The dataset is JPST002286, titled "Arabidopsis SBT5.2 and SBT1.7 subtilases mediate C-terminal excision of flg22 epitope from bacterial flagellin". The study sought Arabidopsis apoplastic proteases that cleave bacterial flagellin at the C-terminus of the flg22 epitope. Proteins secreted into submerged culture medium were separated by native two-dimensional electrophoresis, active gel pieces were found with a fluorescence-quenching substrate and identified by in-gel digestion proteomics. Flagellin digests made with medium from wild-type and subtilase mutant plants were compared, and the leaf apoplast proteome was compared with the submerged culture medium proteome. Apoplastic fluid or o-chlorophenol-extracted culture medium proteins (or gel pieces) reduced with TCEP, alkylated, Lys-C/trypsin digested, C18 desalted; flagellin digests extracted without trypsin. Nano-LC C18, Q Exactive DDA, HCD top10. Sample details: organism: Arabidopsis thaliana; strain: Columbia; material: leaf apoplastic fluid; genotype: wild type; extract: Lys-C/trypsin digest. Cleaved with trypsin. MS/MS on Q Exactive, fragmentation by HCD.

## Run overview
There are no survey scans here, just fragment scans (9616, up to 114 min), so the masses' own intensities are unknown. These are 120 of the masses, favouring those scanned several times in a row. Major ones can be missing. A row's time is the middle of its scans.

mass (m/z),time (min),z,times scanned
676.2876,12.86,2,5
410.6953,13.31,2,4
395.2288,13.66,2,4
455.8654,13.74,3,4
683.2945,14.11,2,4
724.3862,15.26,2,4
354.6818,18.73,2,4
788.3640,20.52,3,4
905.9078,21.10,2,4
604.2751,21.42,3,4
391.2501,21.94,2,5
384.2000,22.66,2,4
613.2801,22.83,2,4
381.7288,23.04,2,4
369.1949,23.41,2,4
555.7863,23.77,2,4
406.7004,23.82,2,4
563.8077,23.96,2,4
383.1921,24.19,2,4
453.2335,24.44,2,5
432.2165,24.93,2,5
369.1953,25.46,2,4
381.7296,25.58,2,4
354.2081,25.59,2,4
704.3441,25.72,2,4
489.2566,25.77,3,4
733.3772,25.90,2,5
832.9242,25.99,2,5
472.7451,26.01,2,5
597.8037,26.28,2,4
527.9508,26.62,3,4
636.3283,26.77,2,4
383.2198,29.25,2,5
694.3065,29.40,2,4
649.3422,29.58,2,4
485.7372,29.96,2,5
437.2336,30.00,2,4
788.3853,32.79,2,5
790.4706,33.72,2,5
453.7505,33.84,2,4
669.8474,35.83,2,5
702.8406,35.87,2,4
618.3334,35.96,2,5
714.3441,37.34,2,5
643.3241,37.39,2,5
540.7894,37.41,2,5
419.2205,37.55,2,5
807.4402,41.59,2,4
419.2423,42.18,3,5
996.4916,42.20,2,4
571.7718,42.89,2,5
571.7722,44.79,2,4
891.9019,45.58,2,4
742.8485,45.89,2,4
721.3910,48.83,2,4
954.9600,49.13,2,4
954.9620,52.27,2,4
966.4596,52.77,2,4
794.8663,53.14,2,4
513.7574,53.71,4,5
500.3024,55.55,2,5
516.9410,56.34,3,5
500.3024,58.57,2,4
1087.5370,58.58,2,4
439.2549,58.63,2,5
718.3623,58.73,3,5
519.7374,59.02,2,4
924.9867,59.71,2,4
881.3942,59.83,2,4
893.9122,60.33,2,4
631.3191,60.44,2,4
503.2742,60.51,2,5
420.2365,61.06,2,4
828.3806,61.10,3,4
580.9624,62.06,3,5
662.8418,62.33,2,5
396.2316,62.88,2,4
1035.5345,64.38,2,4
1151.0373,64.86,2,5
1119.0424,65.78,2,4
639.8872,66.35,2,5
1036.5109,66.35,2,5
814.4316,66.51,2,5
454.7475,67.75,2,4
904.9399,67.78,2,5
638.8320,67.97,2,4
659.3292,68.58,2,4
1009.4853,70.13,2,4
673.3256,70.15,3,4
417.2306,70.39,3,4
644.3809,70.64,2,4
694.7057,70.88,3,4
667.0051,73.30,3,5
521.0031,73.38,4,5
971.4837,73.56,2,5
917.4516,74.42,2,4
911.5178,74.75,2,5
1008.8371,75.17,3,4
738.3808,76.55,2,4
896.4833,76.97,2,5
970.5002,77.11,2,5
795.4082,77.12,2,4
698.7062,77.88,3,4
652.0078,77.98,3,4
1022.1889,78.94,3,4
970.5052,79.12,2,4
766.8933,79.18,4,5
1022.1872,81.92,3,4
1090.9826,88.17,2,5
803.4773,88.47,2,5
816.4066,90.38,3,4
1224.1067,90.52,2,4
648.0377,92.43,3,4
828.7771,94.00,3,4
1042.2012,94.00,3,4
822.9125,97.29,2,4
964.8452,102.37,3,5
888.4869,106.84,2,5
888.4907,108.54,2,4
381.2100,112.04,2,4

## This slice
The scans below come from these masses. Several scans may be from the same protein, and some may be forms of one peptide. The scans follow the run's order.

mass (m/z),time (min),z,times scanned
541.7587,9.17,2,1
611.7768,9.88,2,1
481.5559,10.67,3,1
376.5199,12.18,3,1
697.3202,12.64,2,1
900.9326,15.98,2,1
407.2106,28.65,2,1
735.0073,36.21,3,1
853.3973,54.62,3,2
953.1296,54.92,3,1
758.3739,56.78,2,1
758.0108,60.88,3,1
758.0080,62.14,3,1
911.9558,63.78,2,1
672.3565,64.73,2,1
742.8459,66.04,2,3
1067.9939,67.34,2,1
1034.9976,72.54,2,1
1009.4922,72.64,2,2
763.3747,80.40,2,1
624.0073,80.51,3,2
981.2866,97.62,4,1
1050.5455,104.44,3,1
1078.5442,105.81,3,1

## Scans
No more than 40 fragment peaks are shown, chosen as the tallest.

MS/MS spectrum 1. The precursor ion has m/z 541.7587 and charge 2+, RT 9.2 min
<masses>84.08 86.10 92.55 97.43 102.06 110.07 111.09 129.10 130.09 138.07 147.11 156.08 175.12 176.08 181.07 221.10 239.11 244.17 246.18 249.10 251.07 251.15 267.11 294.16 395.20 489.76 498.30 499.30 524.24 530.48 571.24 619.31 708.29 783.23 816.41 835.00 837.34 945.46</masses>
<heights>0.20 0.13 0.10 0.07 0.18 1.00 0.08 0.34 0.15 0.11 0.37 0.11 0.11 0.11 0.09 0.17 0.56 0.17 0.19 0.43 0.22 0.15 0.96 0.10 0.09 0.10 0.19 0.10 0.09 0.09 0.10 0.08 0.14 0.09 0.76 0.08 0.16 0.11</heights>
Possible identities:
* HEPTNEEVK, secure
Source protein: Similarity to heat shock protein (Q9FND5, Arabidopsis thaliana)
Peak annotations: 84.08 immonium K-NH3, 102.06 immonium E, 110.07 immonium H, 129.10 y1-H2O, 130.09 y1-NH3, 147.11 y1, 239.11 a2, 246.18 y2, 249.10 b2-H2O, 267.11 b2, 708.29 b6, 816.41 y7, 837.34 b7, 945.46 y8

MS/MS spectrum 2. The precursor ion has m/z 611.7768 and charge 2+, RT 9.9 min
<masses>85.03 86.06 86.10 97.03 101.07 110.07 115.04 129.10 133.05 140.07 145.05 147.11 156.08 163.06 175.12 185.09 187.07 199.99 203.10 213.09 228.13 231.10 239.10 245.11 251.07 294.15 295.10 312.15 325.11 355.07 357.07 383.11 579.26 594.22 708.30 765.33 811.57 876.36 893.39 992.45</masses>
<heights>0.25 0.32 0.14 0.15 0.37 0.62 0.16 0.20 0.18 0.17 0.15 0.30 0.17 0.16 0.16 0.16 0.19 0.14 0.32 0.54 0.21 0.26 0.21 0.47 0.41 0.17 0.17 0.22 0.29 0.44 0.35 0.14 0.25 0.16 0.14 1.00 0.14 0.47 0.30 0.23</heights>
Possible identities:
* ETVQGESSEEK, secure
Source protein: Similarity to heat shock protein (Q9FND5, Arabidopsis thaliana)
Peak annotations: 101.07 immonium Q, 129.10 y1-H2O, 147.11 y1, 203.10 a2, 213.09 b2-H2O, 231.10 b2, 312.15 b3-H2O, 579.26 y5, 708.30 y6, 765.33 y7, 876.36 y8-NH3, 893.39 y8, 992.45 y9

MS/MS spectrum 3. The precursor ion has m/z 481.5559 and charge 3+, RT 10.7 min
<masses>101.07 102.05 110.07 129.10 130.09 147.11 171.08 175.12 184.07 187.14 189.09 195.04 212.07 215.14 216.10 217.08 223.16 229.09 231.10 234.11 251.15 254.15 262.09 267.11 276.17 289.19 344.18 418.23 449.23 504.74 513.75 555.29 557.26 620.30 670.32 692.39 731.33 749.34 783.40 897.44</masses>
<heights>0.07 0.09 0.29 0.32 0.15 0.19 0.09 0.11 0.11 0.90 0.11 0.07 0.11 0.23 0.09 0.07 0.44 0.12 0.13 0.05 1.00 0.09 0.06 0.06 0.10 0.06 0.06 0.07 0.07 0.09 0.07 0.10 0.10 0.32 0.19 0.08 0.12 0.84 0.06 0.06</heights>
Possible identities:
* NNTSENIDHEAAK, secure
Source protein: Similarity to heat shock protein (Q9FND5, Arabidopsis thaliana)
Peak annotations: 102.05 immonium E, 110.07 immonium H, 129.10 y1-H2O, 130.09 y1-NH3, 147.11 y1, 212.07 b2-NH3, 229.09 b2, 289.19 y3, 418.23 y4, 449.23 y8^2+, 504.74 y9-H2O^2+, 513.75 y9^2+, 555.29 y5, 557.26 y10^2+, 670.32 y6, 783.40 y7, 897.44 y8

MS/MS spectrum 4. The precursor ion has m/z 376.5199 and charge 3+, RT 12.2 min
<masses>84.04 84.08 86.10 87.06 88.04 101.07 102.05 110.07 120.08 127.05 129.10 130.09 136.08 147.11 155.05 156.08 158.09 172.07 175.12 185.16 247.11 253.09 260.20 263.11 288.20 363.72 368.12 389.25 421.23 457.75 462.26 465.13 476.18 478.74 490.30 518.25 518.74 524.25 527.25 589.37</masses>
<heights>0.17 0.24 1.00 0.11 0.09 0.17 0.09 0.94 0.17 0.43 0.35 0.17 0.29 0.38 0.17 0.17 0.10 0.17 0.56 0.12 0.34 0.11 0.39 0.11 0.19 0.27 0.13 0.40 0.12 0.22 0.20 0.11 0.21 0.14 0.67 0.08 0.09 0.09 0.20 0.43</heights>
Possible identities:
* GNDDHVTTIR, secure
Source protein: 14-3-3-like protein GF14 phi (GRF4, P46077, Arabidopsis thaliana)
Peak annotations: 86.10 immonium L/I, 87.06 immonium N, 88.04 immonium D, 110.07 immonium H, 155.05 b2-NH3, 158.09 y1-NH3, 172.07 b2, 175.12 y1, 253.09 int(DH), 288.20 y2, 363.72 y6^2+, 368.12 int(DDH), 389.25 y3, 421.23 y7^2+, 478.74 y8^2+, 490.30 y4, 527.25 y9-NH3^2+, 589.37 y5

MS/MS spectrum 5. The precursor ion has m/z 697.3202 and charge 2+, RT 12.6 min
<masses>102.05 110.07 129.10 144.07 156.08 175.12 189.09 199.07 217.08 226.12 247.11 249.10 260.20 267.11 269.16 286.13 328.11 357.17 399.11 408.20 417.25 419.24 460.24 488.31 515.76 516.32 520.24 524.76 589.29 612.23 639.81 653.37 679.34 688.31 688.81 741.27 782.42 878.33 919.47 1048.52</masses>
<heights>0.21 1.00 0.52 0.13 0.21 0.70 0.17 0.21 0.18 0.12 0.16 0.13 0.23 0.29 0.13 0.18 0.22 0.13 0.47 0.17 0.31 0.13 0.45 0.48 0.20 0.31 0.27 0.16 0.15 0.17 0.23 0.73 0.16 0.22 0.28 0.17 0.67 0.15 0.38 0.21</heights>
Possible identities:
* DTEEHEHVLER, secure
Source protein: Similarity to heat shock protein (Q9FND5, Arabidopsis thaliana)
Peak annotations: 102.05 immonium E, 110.07 immonium H, 175.12 y1, 189.09 a2, 199.07 b2-H2O, 217.08 b2, 249.10 int(EH-H2O), 267.11 int(EH), 328.11 b3-H2O, 417.25 y3, 460.24 y7^2+, 515.76 y8-H2O^2+, 516.32 y4, 524.76 y8^2+, 589.29 y9^2+, 612.23 b5, 639.81 y10^2+, 653.37 y5, 688.31 p-H2O^2+, 688.81 p-NH3^2+, 741.27 b6, 782.42 y6, 878.33 b7, 919.47 y7, 1048.52 y8

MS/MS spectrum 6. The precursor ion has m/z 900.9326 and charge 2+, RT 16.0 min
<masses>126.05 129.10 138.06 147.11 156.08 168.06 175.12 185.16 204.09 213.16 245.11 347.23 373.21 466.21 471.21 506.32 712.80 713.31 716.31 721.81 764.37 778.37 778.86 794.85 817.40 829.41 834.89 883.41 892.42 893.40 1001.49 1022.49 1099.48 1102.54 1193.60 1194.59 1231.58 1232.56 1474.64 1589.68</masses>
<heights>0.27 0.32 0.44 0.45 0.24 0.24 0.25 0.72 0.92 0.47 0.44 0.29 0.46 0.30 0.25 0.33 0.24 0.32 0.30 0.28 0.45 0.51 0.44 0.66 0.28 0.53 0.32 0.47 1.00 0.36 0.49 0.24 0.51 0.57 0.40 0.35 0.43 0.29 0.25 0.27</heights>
Possible identities:
* IVNNEETTAHESESLK, secure
Source protein: Similarity to heat shock protein (Q9FND5, Arabidopsis thaliana)
Peak annotations: 129.10 y1-H2O, 147.11 y1, 185.16 a2, 213.16 b2, 347.23 y3, 794.85 y14^2+, 829.41 y7, 883.41 b8-H2O, 892.42 p-NH3^2+, 1001.49 y9, 1102.54 y10, 1231.58 y11

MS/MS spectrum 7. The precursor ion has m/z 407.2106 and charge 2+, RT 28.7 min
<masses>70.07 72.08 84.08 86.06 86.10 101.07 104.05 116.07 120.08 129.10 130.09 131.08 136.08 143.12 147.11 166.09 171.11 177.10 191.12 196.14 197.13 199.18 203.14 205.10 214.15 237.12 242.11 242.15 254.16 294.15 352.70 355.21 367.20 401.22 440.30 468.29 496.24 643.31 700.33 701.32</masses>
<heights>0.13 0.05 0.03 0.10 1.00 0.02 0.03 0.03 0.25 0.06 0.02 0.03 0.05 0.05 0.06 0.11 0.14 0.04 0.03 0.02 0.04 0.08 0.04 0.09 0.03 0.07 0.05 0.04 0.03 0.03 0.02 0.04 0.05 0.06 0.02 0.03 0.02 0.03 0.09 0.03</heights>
Possible identities:
* LGFEGYK, secure
Source protein: Glutamate decarboxylase 2 (GAD2, Q42472, Arabidopsis thaliana) (or a close relative)
Peak annotations: 84.08 immonium K-NH3, 86.10 immonium L/I, 120.08 immonium F, 129.10 y1-H2O, 130.09 y1-NH3, 136.08 immonium Y, 143.12 a2, 147.11 y1, 171.11 b2, 177.10 int(GF-CO), 205.10 int(GF), 367.20 y3, 496.24 y4, 643.31 y5, 700.33 y6

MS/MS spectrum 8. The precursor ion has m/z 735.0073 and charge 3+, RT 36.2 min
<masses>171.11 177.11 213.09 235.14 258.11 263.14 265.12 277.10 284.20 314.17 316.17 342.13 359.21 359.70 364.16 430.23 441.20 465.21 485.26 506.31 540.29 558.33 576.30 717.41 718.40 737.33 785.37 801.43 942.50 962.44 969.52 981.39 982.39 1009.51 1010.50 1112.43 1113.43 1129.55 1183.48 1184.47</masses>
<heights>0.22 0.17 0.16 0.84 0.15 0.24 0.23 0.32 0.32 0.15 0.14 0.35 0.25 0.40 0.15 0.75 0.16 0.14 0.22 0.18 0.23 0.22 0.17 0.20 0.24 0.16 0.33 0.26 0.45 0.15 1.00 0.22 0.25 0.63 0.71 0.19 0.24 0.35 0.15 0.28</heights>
Possible identities:
* YVQENPDEVC(cam)PAGWKPGEK, probable
Source protein: 2-Cys peroxiredoxin BAS1-like, chloroplastic (At5g06290, Q9C5R8, Arabidopsis thaliana)
Peak annotations: 235.14 a2, 263.14 b2, 342.13 int(PDE), 430.23 y4, 441.20 int(PDEV), 485.26 y9^2+, 540.29 int(PAGWK), 558.33 y5, 785.37 y14^2+, 801.43 y7, 962.44 y17-NH3^2+, 969.52 y9, 1129.55 y10

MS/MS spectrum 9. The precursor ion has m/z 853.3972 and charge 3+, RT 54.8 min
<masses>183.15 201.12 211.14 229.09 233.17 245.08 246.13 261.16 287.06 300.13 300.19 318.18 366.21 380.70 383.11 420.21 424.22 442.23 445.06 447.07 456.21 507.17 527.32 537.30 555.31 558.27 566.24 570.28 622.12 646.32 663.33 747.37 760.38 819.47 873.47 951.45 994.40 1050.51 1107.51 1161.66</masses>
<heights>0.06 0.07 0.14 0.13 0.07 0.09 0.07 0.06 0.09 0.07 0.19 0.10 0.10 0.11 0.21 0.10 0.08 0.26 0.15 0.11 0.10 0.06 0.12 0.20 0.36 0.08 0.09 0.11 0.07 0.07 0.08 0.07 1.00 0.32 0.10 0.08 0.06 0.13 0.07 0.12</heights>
Possible identities:
* NNAGFPHNVVFDEDEIPSGVDASK, probable
Source protein: Plastocyanin minor isoform, chloroplastic (PETE, P11490, Arabidopsis thaliana)
Peak annotations: 229.09 b2, 300.13 b3, 380.70 y8^2+, 420.21 y4, 456.21 int(PSGVD), 507.17 int(FDED), 663.33 y7, 760.38 y8, 873.47 y9, 951.45 b9, 1050.51 b10

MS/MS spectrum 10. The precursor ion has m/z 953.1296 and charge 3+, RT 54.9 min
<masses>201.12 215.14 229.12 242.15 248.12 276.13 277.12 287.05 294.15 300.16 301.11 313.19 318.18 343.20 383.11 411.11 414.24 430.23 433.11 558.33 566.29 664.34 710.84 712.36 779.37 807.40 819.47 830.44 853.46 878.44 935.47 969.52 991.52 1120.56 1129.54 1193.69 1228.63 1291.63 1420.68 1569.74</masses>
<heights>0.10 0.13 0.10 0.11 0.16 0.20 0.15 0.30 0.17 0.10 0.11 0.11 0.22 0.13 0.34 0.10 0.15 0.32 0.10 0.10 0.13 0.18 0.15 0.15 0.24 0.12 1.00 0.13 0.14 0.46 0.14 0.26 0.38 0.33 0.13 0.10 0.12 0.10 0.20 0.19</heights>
Against scan 8, the neutral mass is about 654.37 Da heavier. Shared peaks include scan 8's y4, y5, y9 and y10.
Possible identities:
* TLQALQYVQENPDEVC(cam)PAGWKPGEK, probable
Source protein: 2-Cys peroxiredoxin BAS1-like, chloroplastic (At5g06290, Q9C5R8, Arabidopsis thaliana)
Peak annotations: 215.14 b2, 313.19 int(LQA), 343.20 b3, 414.24 b4, 430.23 y4, 558.33 y5, 969.52 y9, 1129.54 y10, 1228.63 y11, 1291.63 b23^2+, 1569.74 y14

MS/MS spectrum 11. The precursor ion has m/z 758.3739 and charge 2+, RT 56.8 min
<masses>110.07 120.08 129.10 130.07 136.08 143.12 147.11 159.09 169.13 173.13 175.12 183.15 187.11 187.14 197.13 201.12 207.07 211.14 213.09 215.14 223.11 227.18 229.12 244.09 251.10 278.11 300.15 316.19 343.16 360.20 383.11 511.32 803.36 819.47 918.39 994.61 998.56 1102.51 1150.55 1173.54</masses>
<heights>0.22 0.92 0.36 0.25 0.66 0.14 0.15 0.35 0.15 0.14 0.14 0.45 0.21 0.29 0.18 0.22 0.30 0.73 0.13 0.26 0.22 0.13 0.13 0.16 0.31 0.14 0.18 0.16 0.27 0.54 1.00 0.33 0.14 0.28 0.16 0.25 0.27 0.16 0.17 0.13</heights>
Possible identities:
* TLQAALDWAC(cam)GPGR, probable
Source protein: Glucan endo-1,3-beta-glucosidase 1 (At1g11820, O65399, Arabidopsis thaliana)
Peak annotations: 159.09 immonium W, 175.12 y1, 187.14 a2, 197.13 b2-H2O, 215.14 b2, 803.36 y7, 918.39 y8, 1102.51 y10, 1173.54 y11

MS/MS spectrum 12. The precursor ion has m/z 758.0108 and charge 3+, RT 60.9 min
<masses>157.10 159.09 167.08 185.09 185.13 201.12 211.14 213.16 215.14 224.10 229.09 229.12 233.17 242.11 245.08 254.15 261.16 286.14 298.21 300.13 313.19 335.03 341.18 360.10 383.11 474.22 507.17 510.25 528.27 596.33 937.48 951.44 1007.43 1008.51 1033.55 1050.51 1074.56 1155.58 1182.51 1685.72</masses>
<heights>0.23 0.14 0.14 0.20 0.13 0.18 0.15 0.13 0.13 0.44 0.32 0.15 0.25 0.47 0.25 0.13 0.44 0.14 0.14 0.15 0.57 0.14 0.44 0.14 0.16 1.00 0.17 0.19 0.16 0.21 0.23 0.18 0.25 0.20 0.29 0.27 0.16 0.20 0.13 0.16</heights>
Compared with scan 9, this peptide measures about 286.16 Da lighter. Recurring here: that scan's b2, b3, b9 and b10. Shifted by that mass: scan 9's y8 to 474.22 (y5 here).
Possible identities:
* NNAGFPHNVVFDEDEIPSGVD, probable
Source protein: Plastocyanin minor isoform, chloroplastic (PETE, P11490, Arabidopsis thaliana)
Peak annotations: 224.10 int(PSG-H2O), 229.09 b2, 242.11 int(PSG), 300.13 b3, 313.19 int(NVV), 341.18 int(PSGV), 360.10 int(DED), 474.22 y5, 507.17 int(FDED), 951.44 b9, 1050.51 b10, 1685.72 b15

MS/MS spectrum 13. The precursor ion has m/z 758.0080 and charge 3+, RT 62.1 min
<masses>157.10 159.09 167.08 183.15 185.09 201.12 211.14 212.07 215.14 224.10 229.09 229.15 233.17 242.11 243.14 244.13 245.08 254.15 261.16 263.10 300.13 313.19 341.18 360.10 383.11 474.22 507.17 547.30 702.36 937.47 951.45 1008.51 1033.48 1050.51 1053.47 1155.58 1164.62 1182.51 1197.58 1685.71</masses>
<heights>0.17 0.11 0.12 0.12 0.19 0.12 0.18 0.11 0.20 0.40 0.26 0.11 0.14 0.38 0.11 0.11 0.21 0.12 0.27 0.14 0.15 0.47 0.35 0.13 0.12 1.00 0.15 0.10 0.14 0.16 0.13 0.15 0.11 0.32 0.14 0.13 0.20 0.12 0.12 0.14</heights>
The same precursor as scan 12. Recurring here: that scan's b2, b3, b9, b10, b15 and y5.
Possible identities:
* NNAGFPHNVVFDEDEIPSGVD, probable
Source protein: Plastocyanin minor isoform, chloroplastic (PETE, P11490, Arabidopsis thaliana)
Peak annotations: 212.07 b2-NH3, 224.10 int(PSG-H2O), 229.09 b2, 242.11 int(PSG), 244.13 int(SGV), 300.13 b3, 313.19 int(NVV), 341.18 int(PSGV), 360.10 int(DED), 474.22 y5, 507.17 int(FDED), 547.30 int(PHNVV), 951.45 b9, 1033.48 b10-NH3, 1050.51 b10, 1197.58 b11, 1685.71 b15

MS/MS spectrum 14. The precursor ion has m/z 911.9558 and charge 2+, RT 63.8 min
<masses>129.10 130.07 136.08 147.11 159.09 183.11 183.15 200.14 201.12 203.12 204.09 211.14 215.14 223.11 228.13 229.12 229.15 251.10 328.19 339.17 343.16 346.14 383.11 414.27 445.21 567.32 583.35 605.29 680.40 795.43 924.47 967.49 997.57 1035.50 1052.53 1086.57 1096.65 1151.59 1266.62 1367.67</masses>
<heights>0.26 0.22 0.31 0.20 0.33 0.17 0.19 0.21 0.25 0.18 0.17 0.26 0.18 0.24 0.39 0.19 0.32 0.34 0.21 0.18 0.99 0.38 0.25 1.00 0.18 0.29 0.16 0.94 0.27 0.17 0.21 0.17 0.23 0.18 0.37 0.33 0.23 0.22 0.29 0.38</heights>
Possible identities:
* LNDLTDVQEDIGTYVK, secure
Source protein: Similarity to heat shock protein (Q9FND5, Arabidopsis thaliana)
Peak annotations: 129.10 y1-H2O, 136.08 immonium Y, 147.11 y1, 200.14 a2, 228.13 b2, 229.15 y2-NH3, 343.16 b3, 567.32 y5, 680.40 y6, 795.43 y7, 924.47 y8, 1035.50 y9-NH3, 1052.53 y9, 1151.59 y10, 1266.62 y11, 1367.67 y12

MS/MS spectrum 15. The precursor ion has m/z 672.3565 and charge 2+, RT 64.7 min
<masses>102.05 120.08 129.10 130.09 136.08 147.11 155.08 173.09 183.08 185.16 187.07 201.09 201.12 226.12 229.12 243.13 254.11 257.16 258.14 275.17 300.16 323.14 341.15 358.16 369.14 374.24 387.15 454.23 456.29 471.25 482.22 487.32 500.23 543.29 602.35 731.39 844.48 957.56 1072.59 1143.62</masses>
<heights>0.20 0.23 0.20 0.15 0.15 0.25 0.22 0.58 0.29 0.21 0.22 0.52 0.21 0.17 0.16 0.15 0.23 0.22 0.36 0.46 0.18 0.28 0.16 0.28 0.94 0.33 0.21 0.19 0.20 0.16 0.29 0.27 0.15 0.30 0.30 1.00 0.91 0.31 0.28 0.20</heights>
Possible identities:
* EAADLIEDLVQK, secure
Source protein: Acyl carrier protein 4, chloroplastic (ACP4, Q9SW21, Arabidopsis thaliana)
Peak annotations: 102.05 a1, 129.10 y1-H2O, 130.09 y1-NH3, 147.11 y1, 173.09 a2, 183.08 b2-H2O, 187.07 int(AD), 201.09 b2, 201.12 int(DL-CO), 229.12 int(DL), 243.13 int(IE), 254.11 b3-H2O, 257.16 y2-H2O, 258.14 y2-NH3, 275.17 y2, 300.16 int(ADL), 358.16 int(IED), 369.14 b4-H2O, 374.24 y3, 387.15 b4, 471.25 int(DLIE), 482.22 b5-H2O, 487.32 y4, 500.23 b5, 602.35 y5, 731.39 y6, 844.48 y7, 957.56 y8, 1072.59 y9, 1143.62 y10

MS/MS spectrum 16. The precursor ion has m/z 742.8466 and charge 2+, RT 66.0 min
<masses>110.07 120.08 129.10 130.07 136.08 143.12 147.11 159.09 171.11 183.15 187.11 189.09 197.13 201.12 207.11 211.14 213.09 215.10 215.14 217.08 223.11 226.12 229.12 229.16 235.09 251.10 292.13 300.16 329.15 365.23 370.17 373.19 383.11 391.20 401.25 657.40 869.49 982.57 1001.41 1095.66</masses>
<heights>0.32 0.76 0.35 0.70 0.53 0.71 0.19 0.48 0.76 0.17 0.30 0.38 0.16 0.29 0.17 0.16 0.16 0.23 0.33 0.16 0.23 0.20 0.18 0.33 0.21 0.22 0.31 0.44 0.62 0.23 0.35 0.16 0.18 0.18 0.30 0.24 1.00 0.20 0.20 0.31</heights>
Possible identities:
* AVELAGC(cam)DWIHVD, uncertain
Source protein: Ribulose-5-phosphate-3-epimerase, chloroplastic (RPE, Q9SAU2, Arabidopsis thaliana), if the peptide is right
Peak annotations: 110.07 immonium H, 143.12 a2, 159.09 immonium W, 171.11 b2, 215.10 y2-H2O, 300.16 b3, 370.17 y3, 1001.41 y8

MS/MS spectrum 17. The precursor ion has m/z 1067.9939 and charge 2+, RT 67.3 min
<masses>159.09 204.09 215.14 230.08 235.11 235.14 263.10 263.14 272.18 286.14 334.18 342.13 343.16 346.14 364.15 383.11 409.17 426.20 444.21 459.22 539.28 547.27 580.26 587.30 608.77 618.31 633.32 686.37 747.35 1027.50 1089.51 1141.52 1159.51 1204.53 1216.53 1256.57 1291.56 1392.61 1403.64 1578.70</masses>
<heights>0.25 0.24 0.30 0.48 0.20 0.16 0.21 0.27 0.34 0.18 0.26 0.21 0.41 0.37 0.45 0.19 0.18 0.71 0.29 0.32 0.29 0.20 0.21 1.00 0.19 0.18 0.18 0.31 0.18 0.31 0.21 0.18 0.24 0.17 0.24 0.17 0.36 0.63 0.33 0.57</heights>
Possible identities:
* DNLTLWTSDLNDEAGDDIK, secure
Source protein: 14-3-3-like protein GF14 upsilon (GRF5, P42645, Arabidopsis thaliana)
Peak annotations: 159.09 immonium W, 215.14 int(LT), 230.08 b2, 343.16 b3, 426.20 b4-H2O, 444.21 b4, 539.28 b5-H2O, 547.27 y5, 618.31 y6, 747.35 y7, 1089.51 y10, 1204.53 y11, 1256.57 b11-NH3, 1291.56 y12, 1392.61 y13, 1578.70 y14
Probably mixed in: VYALDAVFDNPEDVPEDVK, 2+, precursor 1068.01. Ions: 263.14 b2, 334.18 b3, 587.30 y5, 633.32 b6, 686.37 y6, 1027.50 y9, 1403.64 y12

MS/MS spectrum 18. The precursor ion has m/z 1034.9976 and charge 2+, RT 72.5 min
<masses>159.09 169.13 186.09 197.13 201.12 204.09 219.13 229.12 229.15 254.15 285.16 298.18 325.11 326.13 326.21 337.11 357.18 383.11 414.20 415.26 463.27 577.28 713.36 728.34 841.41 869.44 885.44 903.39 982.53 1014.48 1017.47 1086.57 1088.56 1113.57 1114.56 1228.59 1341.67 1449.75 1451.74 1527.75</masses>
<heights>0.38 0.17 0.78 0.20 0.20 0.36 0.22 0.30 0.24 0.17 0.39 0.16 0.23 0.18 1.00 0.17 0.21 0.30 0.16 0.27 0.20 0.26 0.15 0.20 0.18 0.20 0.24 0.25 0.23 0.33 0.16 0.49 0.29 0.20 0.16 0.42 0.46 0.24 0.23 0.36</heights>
Possible identities:
* GQVEQWLDVEATSYHPPL, secure
Source protein: Glutathione S-transferase F10 (GSTF10, P42761, Arabidopsis thaliana)
Peak annotations: 159.09 immonium W, 186.09 b2, 201.12 int(VE-CO), 229.12 int(VE), 229.15 y2, 285.16 b3, 326.21 y3, 357.18 int(QVE), 414.20 b4, 463.27 y4, 713.36 y6, 728.34 b6, 841.41 b7, 885.44 y8, 1014.48 y9, 1113.57 y10, 1228.59 y11, 1341.67 y12, 1527.75 y13

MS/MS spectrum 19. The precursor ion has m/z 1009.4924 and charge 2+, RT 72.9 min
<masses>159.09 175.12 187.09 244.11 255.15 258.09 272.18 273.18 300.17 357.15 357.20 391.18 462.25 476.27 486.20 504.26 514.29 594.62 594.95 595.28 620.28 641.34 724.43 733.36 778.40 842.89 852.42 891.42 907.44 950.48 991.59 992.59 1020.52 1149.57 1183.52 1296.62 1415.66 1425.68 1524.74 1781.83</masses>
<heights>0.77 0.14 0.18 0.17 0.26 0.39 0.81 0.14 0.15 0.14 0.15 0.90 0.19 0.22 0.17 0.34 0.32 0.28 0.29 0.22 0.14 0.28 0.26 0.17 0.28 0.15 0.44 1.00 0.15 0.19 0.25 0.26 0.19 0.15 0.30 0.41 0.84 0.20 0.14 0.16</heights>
Possible identities:
* FGWIVPAYTMPADAQHIT, favoured
Source protein: Glutamate decarboxylase 2 (GAD2, Q42472, Arabidopsis thaliana), if the peptide is right
Peak annotations: 159.09 immonium W, 187.09 b2-H2O, 391.18 b3, 476.27 a4, 504.26 b4, 620.28 int(PADAQH), 852.42 y8, 907.44 y16^2+, 1415.66 y13

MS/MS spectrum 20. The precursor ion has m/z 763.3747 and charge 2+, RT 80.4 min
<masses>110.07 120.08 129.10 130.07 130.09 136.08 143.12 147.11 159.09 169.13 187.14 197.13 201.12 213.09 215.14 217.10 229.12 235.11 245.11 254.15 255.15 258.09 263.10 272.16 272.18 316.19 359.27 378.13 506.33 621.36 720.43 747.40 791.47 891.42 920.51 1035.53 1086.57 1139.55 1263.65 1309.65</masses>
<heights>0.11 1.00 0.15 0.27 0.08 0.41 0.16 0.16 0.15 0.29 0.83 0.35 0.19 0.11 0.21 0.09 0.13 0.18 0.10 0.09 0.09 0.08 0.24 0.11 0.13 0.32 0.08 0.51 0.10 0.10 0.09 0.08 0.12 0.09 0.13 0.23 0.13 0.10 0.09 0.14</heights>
Possible identities:
* FDDLDEAVDFLVK, secure
Source protein: Protein CHLORORESPIRATORY REDUCTION 7, chloroplastic (CRR7, Q9FL87, Arabidopsis thaliana)
Peak annotations: 120.08 immonium F, 129.10 y1-H2O, 130.09 y1-NH3, 147.11 y1, 235.11 a2, 263.10 b2, 359.27 y3, 378.13 b3, 506.33 y4, 621.36 y5, 720.43 y6, 791.47 y7, 920.51 y8, 1035.53 y9, 1263.65 y11

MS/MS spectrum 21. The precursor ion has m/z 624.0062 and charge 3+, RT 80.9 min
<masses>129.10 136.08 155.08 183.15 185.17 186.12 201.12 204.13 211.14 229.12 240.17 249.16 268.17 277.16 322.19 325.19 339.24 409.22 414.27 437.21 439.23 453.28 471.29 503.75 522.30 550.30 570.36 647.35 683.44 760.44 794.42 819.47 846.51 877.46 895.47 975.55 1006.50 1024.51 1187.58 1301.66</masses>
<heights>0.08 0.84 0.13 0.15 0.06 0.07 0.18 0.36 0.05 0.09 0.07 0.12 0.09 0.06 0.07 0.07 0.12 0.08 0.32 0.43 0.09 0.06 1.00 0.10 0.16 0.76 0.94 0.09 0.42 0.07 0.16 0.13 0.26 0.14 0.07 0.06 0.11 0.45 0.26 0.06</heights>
Possible identities:
* DLAHLPFTEYLVGPIGK, secure
Source protein: Glutathione S-transferase F10 (GSTF10, P42761, Arabidopsis thaliana)
Peak annotations: 129.10 y1-H2O, 136.08 immonium Y, 155.08 int(GP), 183.15 int(LP-CO), 186.12 y2-H2O, 201.12 a2, 204.13 y2, 211.14 int(LP), 229.12 b2, 249.16 int(YL-CO), 268.17 int(GPI), 277.16 int(YL), 322.19 int(LAH), 325.19 int(GPIG), 409.22 a4, 414.27 y4, 437.21 b4, 439.23 b8-H2O^2+, 471.29 y5, 503.75 b9-H2O^2+, 522.30 a5, 550.30 b5, 570.36 y6, 647.35 b6, 683.44 y7, 794.42 b7, 846.51 y8, 877.46 b8-H2O, 895.47 b8, 975.55 y9, 1006.50 b9-H2O, 1024.51 b9, 1187.58 b10

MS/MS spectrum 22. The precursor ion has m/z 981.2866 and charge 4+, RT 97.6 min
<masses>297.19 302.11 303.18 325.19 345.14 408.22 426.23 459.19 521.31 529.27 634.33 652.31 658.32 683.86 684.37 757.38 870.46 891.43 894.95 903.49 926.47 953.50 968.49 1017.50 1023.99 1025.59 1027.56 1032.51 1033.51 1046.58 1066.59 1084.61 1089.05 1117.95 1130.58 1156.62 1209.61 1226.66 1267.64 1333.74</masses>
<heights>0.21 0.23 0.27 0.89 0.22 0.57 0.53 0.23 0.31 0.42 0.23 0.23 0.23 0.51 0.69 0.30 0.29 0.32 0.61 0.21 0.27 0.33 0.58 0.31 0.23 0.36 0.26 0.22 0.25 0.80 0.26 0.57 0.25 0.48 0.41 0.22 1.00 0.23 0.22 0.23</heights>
Possible identities:
* FVPNITIGPLVVDALRPVTDLPLDVHLM(ox)IVEPEQR, probable
Source protein: Ribulose-5-phosphate-3-epimerase, chloroplastic (RPE, Q9SAU2, Arabidopsis thaliana)
Peak annotations: 303.18 y2, 325.19 int(PNI), 426.23 int(PNIT), 529.27 y4, 634.33 y10^2+, 658.32 y5, 683.86 y11^2+, 757.38 y6, 870.46 y7, 953.50 y8-CH4SO, 1017.50 y8, 1027.56 y27^3+, 1046.58 y28^3+, 1066.59 y9-CH4SO, 1117.95 y30^3+, 1130.58 y9, 1267.64 y10

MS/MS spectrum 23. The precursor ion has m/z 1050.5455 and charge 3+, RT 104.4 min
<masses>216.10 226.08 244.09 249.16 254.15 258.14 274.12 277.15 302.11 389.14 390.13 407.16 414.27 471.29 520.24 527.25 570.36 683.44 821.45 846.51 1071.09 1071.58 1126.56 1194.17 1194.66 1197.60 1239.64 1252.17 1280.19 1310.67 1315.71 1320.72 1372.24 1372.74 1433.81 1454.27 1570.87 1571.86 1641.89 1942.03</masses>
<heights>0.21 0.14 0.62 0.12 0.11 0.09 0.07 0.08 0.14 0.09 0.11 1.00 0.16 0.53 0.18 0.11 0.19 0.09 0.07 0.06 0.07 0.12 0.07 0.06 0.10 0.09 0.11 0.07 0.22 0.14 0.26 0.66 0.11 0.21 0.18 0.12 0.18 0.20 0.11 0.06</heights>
Relative to scan 21, the neutral mass is about 1279.62 Da heavier. The peaks in common include that scan's y4, y5, y6, y7 and y8.
Possible identities:
* NEYLAGDFVSLADLAHLPFTEYLVGPIGK, secure
Source protein: Glutathione S-transferase F10 (GSTF10, P42761, Arabidopsis thaliana)
Peak annotations: 216.10 a2, 226.08 b2-H2O, 244.09 b2, 249.16 int(YL-CO), 254.15 int(VGP), 277.15 int(YL), 389.14 b3-H2O, 390.13 b3-NH3, 407.16 b3, 414.27 y4, 471.29 y5, 520.24 b4, 570.36 y6, 683.44 y7, 821.45 y15^2+, 846.51 y8, 1071.09 y20^2+, 1071.58 y20^2+ M+1, 1280.19 y24^2+, 1315.71 y25^2+, 1320.72 y12, 1372.24 y26^2+, 1372.74 y26^2+ M+1, 1433.81 y13, 1570.87 y14, 1571.86 y14 M+1, 1641.89 y15

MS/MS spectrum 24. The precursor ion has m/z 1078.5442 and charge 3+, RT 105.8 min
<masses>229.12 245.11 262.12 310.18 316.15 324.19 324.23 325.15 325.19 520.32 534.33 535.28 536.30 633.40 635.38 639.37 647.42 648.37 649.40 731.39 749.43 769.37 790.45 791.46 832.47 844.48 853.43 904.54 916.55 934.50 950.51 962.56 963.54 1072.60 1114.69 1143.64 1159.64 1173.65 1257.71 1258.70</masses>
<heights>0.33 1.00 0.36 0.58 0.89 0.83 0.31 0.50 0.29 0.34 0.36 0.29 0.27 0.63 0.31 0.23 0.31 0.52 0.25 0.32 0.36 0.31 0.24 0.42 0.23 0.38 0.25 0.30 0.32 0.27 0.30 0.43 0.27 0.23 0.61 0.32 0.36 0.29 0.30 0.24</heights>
Against scan 15, the neutral mass is about 1889.91 Da heavier. Recurring here: scan 15's y6, y7, y9 and y10.
Possible identities:
* FNISVEESDAQNITTIQEAADLIEDLVQK, uncertain
Source protein: Acyl carrier protein 4, chloroplastic (ACP4, Q9SW21, Arabidopsis thaliana), if the peptide is right
Peak annotations: 262.12 b2, 731.39 y6, 844.48 y7, 950.51 y17^2+, 1072.60 y9, 1143.64 y10

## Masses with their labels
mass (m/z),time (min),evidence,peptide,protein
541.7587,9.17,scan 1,HEPTNEEVK,Similarity to heat shock protein (Q9FND5)
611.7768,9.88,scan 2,ETVQGESSEEK,Similarity to heat shock protein (Q9FND5)
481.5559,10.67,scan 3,NNTSENIDHEAAK,Similarity to heat shock protein (Q9FND5)
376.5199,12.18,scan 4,GNDDHVTTIR,GRF4
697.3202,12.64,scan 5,DTEEHEHVLER,Similarity to heat shock protein (Q9FND5)
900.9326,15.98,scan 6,IVNNEETTAHESESLK,Similarity to heat shock protein (Q9FND5)
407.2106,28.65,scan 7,LGFEGYK,GAD2 (or a close relative)
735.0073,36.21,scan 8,YVQENPDEVC(cam)PAGWKPGEK,At5g06290
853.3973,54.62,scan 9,NNAGFPHNVVFDEDEIPSGVDASK,PETE
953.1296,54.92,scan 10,TLQALQYVQENPDEVC(cam)PAGWKPGEK,At5g06290
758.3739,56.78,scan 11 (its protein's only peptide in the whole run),TLQAALDWAC(cam)GPGR,At1g11820 (rests on one peptide)
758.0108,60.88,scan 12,NNAGFPHNVVFDEDEIPSGVD,PETE
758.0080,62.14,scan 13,NNAGFPHNVVFDEDEIPSGVD,PETE
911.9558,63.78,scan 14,LNDLTDVQEDIGTYVK,Similarity to heat shock protein (Q9FND5)
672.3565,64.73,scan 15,EAADLIEDLVQK,ACP4
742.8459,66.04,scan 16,AVELAGC(cam)DWIHVD (uncertain),"RPE, if the peptide is right"
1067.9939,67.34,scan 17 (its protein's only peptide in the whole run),DNLTLWTSDLNDEAGDDIK,GRF5 (rests on one peptide)
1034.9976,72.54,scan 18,GQVEQWLDVEATSYHPPL,GSTF10
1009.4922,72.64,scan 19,FGWIVPAYTMPADAQHIT (uncertain),"GAD2, if the peptide is right"
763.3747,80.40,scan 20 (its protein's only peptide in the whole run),FDDLDEAVDFLVK,CRR7 (rests on one peptide)
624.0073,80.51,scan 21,DLAHLPFTEYLVGPIGK,GSTF10
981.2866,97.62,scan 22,FVPNITIGPLVVDALRPVTDLPLDVHLM(ox)IVEPEQR,RPE
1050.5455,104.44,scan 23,NEYLAGDFVSLADLAHLPFTEYLVGPIGK,GSTF10
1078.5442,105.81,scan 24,FNISVEESDAQNITTIQEAADLIEDLVQK (uncertain),"ACP4, if the peptide is right"

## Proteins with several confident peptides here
- Scans 1, 2, 3, 5, 6 and 14: 6 peptides of Similarity to heat shock protein (Q9FND5, Arabidopsis thaliana). These scans cover residues 1004-1012, 1233-1248, 1328-1338, 1442-1452, 2620-2635 and 2688-2700 of its 2910 residues.
- Scans 8 and 10: 2 peptides of 2-Cys peroxiredoxin BAS1-like, chloroplastic (At5g06290, Q9C5R8, Arabidopsis thaliana). These scans cover residues 233-257 of its 273 residues.
- Scans 9, 12 and 13: 2 peptides of Plastocyanin minor isoform, chloroplastic (PETE, P11490, Arabidopsis thaliana). These scans cover residues 103-126 of its 171 residues.
- Scans 18, 21 and 23: 3 peptides of Glutathione S-transferase F10 (GSTF10, P42761, Arabidopsis thaliana). These scans cover residues 93-110 and 153-181 of its 215 residues.